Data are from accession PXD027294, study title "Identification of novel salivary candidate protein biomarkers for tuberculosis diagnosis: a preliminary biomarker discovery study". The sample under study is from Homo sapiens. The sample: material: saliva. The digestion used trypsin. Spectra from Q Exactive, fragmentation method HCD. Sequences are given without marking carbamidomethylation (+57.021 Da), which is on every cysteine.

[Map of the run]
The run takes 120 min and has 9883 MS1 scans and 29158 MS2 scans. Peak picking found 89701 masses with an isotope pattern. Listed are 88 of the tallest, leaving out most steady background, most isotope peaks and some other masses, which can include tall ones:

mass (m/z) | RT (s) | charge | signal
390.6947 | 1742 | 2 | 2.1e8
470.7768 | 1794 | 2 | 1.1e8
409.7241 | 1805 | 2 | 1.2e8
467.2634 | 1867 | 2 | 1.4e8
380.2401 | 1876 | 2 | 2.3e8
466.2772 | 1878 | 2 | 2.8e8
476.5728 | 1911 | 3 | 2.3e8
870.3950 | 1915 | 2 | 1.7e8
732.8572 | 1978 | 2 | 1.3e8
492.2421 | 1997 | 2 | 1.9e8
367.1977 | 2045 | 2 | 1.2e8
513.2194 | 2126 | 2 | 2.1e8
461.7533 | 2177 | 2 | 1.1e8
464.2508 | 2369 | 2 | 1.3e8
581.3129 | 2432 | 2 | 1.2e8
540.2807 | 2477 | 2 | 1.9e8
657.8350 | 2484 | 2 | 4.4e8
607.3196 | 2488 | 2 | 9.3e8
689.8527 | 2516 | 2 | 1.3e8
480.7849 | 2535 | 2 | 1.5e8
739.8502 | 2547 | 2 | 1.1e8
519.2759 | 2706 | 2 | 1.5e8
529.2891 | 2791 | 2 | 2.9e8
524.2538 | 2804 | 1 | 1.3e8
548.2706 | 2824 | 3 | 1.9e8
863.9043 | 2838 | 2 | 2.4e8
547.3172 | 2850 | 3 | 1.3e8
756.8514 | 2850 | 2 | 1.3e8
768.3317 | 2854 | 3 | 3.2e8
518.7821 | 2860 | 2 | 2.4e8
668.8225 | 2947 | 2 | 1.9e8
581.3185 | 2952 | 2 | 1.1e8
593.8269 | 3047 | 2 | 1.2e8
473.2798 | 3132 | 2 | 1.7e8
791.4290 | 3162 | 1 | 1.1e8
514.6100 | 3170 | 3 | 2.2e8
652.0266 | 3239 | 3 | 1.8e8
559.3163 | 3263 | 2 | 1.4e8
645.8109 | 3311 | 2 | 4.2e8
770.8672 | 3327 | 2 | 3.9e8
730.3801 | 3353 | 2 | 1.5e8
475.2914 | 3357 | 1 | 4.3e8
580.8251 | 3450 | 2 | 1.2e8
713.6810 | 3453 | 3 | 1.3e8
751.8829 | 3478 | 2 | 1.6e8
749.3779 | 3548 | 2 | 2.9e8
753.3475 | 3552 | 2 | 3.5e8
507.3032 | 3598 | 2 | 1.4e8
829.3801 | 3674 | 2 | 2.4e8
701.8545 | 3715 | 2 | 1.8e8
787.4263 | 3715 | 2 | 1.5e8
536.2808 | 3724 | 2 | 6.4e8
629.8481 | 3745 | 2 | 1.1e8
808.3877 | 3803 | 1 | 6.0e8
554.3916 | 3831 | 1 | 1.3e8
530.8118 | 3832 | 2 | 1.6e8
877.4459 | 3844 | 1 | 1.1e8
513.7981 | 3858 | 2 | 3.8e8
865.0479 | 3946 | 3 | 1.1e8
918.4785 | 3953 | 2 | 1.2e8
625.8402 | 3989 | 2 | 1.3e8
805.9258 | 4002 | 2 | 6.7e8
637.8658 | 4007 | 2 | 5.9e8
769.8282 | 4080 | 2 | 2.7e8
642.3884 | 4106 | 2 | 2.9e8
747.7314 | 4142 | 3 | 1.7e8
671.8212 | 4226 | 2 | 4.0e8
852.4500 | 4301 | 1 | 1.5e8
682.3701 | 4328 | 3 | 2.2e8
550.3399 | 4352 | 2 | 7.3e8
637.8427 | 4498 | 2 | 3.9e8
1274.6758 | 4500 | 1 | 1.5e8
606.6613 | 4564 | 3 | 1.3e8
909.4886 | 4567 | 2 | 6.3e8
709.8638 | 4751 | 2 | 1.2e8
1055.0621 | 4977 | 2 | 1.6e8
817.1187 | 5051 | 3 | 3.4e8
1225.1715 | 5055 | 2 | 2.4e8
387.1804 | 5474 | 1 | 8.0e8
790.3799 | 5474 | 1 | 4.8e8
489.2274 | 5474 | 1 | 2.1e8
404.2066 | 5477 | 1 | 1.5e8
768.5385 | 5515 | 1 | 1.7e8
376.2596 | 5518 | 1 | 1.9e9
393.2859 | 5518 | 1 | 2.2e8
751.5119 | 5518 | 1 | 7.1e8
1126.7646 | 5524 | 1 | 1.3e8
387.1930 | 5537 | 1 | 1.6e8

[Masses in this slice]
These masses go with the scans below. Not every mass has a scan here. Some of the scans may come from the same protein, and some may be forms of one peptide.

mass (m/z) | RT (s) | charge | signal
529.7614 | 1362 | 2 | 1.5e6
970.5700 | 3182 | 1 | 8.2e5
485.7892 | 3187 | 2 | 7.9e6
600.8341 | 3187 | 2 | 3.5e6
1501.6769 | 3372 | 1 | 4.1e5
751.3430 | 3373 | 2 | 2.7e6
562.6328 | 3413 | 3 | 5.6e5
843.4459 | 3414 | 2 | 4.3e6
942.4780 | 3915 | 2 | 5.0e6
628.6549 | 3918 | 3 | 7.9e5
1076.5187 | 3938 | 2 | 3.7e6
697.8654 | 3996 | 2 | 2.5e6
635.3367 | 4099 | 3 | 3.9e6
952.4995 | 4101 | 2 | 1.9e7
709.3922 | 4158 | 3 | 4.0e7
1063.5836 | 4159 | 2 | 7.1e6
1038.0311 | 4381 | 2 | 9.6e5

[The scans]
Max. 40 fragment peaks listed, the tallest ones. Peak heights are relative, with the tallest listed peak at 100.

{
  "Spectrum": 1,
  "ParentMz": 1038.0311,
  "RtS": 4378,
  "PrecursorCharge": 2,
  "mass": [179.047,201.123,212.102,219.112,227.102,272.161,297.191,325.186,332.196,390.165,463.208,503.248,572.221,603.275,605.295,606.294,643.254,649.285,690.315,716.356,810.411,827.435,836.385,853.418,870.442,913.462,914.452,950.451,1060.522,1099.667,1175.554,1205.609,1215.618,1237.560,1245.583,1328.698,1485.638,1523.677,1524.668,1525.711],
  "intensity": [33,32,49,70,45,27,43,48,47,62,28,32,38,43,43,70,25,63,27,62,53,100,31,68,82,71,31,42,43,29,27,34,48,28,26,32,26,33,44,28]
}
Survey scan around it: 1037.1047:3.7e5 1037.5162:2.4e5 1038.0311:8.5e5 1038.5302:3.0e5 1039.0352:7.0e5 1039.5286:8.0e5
ID: AFLASPEYVNLPINGNGK[+43.0058]Q [40%]
From: Glutathione S-transferase P (GSTP1, P09211), if the peptide is right
Labelled peaks:
870.442: y8
219.112: b2
853.418: y8-NH3
716.356: b7
390.165: PEY internal
325.186: NLP internal
332.196: b3
603.275: PEYVN internal
1205.609: b11
272.161: LAS internal

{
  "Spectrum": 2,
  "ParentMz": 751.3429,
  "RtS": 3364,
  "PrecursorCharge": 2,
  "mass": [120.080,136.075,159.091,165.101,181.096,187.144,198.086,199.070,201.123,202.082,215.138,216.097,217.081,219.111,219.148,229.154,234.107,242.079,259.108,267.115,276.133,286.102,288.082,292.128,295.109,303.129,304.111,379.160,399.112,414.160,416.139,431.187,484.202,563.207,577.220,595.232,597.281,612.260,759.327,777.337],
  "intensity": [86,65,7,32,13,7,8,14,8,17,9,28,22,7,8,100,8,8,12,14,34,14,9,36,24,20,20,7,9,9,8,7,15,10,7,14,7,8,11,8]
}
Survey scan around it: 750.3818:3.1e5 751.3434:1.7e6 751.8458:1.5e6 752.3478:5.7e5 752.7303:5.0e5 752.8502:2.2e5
ID: FQDGDLTLYQSNT [90%]
From: Glutathione S-transferase P (GSTP1, P09211)
Labelled peaks:
120.080: imm(F)
136.075: imm(Y)
292.128: YQ internal
276.133: b2
216.097: y2-H2O
217.081: y2-NH3
304.111: y3-NH3
303.129: y3-H2O
202.082: SN internal
595.232: y5-NH3
259.108: b2-NH3
759.327: b7-H2O
563.207: b5
215.138: LT internal
288.082: DGD internal
234.107: y2
416.139: QDGD internal
777.337: b7
612.260: y5
431.187: y4-H2O
379.160: YQS internal
187.144: LT-CO internal

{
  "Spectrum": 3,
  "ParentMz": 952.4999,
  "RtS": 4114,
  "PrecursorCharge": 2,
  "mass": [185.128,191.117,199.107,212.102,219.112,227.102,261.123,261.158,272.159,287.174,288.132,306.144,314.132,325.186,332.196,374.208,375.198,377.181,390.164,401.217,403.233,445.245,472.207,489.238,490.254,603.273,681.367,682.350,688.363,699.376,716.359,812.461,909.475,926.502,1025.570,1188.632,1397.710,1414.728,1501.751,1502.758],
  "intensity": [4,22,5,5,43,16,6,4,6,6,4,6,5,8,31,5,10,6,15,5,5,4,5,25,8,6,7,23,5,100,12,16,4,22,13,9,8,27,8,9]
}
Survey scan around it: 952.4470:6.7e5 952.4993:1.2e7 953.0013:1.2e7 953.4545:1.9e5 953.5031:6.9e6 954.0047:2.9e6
ID: AFLASPEYVNLPINGNGK [99%]
From: Glutathione S-transferase P (GSTP1, P09211)
Labelled peaks:
699.376: y7
219.112: b2
332.196: b3
1414.728: y13
489.238: y5
682.350: y7-NH3
926.502: y9
191.117: a2
812.461: y8
227.102: PE internal
390.164: PEY internal
1025.570: y10
716.359: b7
375.198: y4
1188.632: y11
1502.758: y14 13C
325.186: NLP internal
1397.710: y13-NH3
1501.751: y14
272.159: LAS internal
603.273: PEYVN internal
377.181: YVN internal
199.107: PE-CO internal
403.233: b4
314.132: SPE internal
688.363: a7
261.158: FL internal
185.128: LA internal
909.475: y9-NH3

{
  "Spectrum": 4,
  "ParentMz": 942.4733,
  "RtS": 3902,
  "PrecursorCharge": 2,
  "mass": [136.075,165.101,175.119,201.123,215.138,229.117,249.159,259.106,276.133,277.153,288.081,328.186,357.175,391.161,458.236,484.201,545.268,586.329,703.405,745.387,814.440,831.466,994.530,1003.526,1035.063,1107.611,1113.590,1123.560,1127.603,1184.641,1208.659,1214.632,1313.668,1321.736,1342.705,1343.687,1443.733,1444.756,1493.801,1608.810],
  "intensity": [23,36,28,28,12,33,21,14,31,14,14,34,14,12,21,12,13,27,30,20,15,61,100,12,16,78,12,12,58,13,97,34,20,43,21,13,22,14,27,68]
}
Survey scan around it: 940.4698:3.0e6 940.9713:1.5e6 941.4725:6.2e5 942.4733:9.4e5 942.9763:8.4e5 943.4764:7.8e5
ID: FQDGDLTLYQSNTILR [90%]
From: Glutathione S-transferase P (GSTP1, P09211)
Labelled peaks:
994.530: y8
1208.659: y10
1107.611: y9
1608.810: y14
831.466: y7
1321.736: y11
229.117: DL internal
276.133: b2
703.405: y6
175.119: y1
201.123: DL-CO internal
1493.801: y13
136.075: imm(Y)
249.159: LY-CO internal
814.440: y7-NH3
277.153: LY internal
288.081: DGD internal
259.106: b2-NH3
215.138: LT internal
391.161: b3

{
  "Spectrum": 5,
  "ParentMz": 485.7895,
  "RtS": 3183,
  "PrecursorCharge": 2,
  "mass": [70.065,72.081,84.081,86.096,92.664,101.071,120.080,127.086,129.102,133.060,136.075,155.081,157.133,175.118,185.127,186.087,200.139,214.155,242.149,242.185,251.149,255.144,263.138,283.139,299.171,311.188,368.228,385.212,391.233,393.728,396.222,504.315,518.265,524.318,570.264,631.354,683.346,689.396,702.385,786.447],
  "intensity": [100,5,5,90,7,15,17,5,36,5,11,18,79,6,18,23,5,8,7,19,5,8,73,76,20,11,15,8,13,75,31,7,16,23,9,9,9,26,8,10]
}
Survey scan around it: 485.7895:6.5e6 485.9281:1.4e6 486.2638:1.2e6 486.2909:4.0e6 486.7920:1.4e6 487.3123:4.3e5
ID: ALPGQLKPF [99%]
From: Glutathione S-transferase P (GSTP1, P09211)
Labelled peaks:
70.065: imm(P)
86.096: imm(L/I)
157.133: a2
283.139: PGQ internal
393.728: y7^2
263.138: y2
396.222: LPGQ internal
689.396: y6
524.318: PGQLK internal
186.087: GQ internal
299.171: GQL internal
242.185: LK internal
155.081: PG internal
185.127: b2
120.080: imm(F)
101.071: imm(Q)
391.233: y3
786.447: y7
385.212: y7-NH3^2
214.155: QL-CO internal
242.149: QL internal
504.315: y4
127.086: PG-CO internal
84.081: imm(K-NH3)

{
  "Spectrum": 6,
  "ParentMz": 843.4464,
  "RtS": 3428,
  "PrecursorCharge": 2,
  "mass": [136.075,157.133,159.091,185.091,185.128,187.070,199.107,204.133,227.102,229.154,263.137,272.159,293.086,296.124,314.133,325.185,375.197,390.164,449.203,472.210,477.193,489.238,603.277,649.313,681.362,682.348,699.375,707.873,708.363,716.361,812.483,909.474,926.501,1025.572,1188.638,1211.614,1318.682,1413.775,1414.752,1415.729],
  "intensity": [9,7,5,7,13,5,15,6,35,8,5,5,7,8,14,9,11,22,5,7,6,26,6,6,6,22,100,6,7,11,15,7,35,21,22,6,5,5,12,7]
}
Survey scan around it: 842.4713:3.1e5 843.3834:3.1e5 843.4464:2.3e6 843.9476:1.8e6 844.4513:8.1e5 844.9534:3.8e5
Against scan 3, this peptide measures about 218.11 Da lighter. Recurring here: that scan's y4, y5, y7, y9, y10 and y11. Moved by the same mass: that scan's b4 to 185.128 (b2 here).
ID: LASPEYVNLPINGNGK [99%]
From: Glutathione S-transferase P (GSTP1, P09211)
Labelled peaks:
699.375: y7
227.102: PE internal
926.501: y9
489.238: y5
1188.638: y11
390.164: PEY internal
682.348: y7-NH3
1025.572: y10
199.107: PE-CO internal
314.133: SPE internal
185.128: b2
375.197: y4
716.361: PEYVNL internal
325.185: NLP internal
136.075: imm(Y)
296.124: SPE-H2O internal
909.474: y9-NH3
472.210: y5-NH3
185.091: SP internal
157.133: a2
477.193: SPEY internal
707.873: y13^2
204.133: y2
603.277: PEYVN internal
263.137: YV internal
272.159: b3

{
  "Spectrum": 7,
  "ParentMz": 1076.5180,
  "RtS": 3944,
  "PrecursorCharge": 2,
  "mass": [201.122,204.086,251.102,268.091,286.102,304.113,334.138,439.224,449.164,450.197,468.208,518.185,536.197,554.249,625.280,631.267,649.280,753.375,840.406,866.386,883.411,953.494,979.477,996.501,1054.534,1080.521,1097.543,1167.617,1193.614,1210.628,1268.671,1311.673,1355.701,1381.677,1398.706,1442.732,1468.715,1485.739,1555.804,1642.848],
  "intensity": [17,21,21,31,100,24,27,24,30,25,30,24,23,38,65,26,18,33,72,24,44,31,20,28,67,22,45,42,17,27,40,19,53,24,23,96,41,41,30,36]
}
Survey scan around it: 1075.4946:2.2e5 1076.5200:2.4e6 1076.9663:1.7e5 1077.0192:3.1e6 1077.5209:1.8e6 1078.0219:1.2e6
ID: no confident match

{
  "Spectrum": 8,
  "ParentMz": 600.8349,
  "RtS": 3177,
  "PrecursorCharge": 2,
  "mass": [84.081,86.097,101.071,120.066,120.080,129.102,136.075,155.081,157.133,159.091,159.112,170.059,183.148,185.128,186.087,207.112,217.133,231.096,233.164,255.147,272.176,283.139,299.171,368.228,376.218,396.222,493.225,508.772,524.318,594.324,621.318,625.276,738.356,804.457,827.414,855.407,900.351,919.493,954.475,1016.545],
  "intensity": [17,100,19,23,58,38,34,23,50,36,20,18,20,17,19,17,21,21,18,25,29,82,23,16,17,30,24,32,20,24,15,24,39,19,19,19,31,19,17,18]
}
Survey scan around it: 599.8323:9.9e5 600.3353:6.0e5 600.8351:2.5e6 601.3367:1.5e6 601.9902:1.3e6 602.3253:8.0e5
Against scan 5, this peptide measures about 230.09 Da heavier. The two peak together, so the shorter may have broken off the longer in the ion source. The peaks in common include scan 5's b2. Shifted by that mass, divided by the ion's charge: scan 5's y2 to 493.225 (y4 here), y3 to 621.318 (y5 here), y6 to 919.493 (y8 here), y7 to 1016.545 (y9 here), y7^2 to 508.772 (y9^2 here).
ID: ALPGQLKPFET [99%]
From: Glutathione S-transferase P (GSTP1, P09211)
Labelled peaks:
86.097: imm(L/I)
283.139: PGQ internal
120.080: imm(F)
157.133: a2
508.772: y9^2
396.222: LPGQ internal
493.225: y4
299.171: GQL internal
120.066: y1
231.096: y2-H2O
524.318: PGQLK internal
919.493: y8
101.071: imm(Q)
1016.545: y9
185.128: b2
84.081: imm(K-NH3)
621.318: y5

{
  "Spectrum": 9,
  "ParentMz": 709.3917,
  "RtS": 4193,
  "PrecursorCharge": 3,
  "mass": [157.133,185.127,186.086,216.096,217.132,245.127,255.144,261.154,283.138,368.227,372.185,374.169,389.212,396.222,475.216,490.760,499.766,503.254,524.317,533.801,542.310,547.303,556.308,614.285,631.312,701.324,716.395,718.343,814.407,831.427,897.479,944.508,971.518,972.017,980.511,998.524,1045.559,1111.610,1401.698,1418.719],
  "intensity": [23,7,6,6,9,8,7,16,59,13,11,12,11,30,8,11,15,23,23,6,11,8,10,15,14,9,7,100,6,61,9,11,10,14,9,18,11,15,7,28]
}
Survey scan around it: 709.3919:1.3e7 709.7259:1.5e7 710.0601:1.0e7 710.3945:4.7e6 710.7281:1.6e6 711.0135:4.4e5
Compared with scan 8, the neutral mass is about 925.50 Da heavier. Shared peaks include that scan's b2. Shifted by that mass, divided by the ion's charge: that scan's y1 to 1045.559 (y10 here), y4 to 1418.719 (y13 here), y9^2 to 971.518 (y18^2 here).
ID: ALPGQLKPFETLLSQNQGGK [99%]
From: Glutathione S-transferase P (GSTP1, P09211)
Labelled peaks:
718.343: y7
831.427: y8
283.138: PGQ internal
396.222: LPGQ internal
1418.719: y13
503.254: y5
157.133: a2
524.317: PGQLK internal
261.154: y3
614.285: y6-NH3
631.312: y6
972.017: y18^2 13C
374.169: PFE internal
1045.559: y10
389.212: y4
372.185: y4-NH3
944.508: y9
971.518: y18^2
701.324: y7-NH3
217.132: PF-CO internal
245.127: PF internal
475.216: PFET internal
185.127: b2
1401.698: y13-NH3
814.407: y8-NH3
216.096: SQ internal
186.086: GQ internal

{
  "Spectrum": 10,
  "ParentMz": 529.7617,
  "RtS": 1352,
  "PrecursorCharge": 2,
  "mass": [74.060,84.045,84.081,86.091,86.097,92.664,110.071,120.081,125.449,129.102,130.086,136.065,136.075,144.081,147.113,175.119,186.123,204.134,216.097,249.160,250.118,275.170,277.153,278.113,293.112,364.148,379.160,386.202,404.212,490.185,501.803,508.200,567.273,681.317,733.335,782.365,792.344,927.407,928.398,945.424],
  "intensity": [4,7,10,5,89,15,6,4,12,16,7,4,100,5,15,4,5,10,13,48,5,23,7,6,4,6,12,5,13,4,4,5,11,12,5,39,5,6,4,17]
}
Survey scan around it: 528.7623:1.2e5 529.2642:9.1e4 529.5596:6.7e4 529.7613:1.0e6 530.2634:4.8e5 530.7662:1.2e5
ID: IYTNYEAGK [99%]
From: Glutathione S-transferase P (GSTP1, P09211)
Labelled peaks:
136.075: imm(Y)
86.097: imm(L/I)
249.160: a2
782.365: y7
275.170: y3
945.424: y8
129.102: y1-H2O
147.113: y1
216.097: TN internal
404.212: y4
681.317: y6
379.160: YTN internal
567.273: y5
84.081: imm(K-NH3)
204.134: y2
277.153: b2
84.045: imm(E-H2O)
130.086: y1-NH3
278.113: NY internal
364.148: YEA internal
927.407: y8-H2O
186.123: y2-H2O
508.200: TNYE internal
386.202: y4-H2O
250.118: NY-CO internal
293.112: YE internal
74.060: imm(T)
928.398: y8-NH3

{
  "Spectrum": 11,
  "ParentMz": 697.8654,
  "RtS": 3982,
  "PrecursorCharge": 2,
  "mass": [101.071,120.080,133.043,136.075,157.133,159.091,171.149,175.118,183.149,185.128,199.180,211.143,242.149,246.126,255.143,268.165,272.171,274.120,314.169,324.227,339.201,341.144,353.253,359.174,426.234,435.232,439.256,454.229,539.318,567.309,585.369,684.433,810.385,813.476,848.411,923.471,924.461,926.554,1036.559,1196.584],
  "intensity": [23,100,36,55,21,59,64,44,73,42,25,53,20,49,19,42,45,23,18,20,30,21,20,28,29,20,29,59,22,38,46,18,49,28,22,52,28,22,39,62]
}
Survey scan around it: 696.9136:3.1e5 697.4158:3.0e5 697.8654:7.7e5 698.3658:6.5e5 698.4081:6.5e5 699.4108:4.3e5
ID: VVCLLNNFYPR [99%]
From: Immunoglobulin kappa light chain (P0DOX7) (or a close relative)
Labelled peaks:
120.080: imm(F)
171.149: a2
1196.584: y9
136.075: imm(Y)
923.471: y7
810.385: y6
272.171: y2
175.118: y1
1036.559: y8
133.043: imm(C(cam))
359.174: b3
435.232: y3
255.143: y2-NH3

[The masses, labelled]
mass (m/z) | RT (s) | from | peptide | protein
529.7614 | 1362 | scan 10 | IYTNYEAGK | GSTP1
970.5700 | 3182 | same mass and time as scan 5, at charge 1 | ALPGQLKPF | GSTP1
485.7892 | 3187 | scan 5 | ALPGQLKPF | GSTP1
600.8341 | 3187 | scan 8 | ALPGQLKPFET | GSTP1
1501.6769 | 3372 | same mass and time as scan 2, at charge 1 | FQDGDLTLYQSNT | GSTP1
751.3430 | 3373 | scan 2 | FQDGDLTLYQSNT | GSTP1
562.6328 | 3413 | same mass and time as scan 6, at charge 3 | LASPEYVNLPINGNGK | GSTP1
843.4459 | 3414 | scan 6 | LASPEYVNLPINGNGK | GSTP1
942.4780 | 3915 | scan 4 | FQDGDLTLYQSNTILR | GSTP1
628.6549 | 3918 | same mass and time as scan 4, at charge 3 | FQDGDLTLYQSNTILR | GSTP1
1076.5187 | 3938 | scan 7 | unassigned | -
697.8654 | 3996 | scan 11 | VVCLLNNFYPR | Immunoglobulin kappa light chain (P0DOX7) (or a close relative)
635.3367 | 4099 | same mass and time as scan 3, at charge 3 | AFLASPEYVNLPINGNGK | GSTP1
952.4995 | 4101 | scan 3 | AFLASPEYVNLPINGNGK | GSTP1
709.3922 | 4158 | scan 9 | ALPGQLKPFETLLSQNQGGK | GSTP1
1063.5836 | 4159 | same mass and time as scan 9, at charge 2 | ALPGQLKPFETLLSQNQGGK | GSTP1
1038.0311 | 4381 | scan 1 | AFLASPEYVNLPINGNGK[+43.0058]Q (only a guess) | GSTP1, if the peptide is right

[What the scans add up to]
- Scans 2, 3, 4, 5, 6, 8, 9 and 10: 8 peptides of Glutathione S-transferase P (GSTP1, P09211). These scans cover residues 56-71, 108-116, 122-141 and 192-209 of its 210 residues. Scan 1 may belong here too.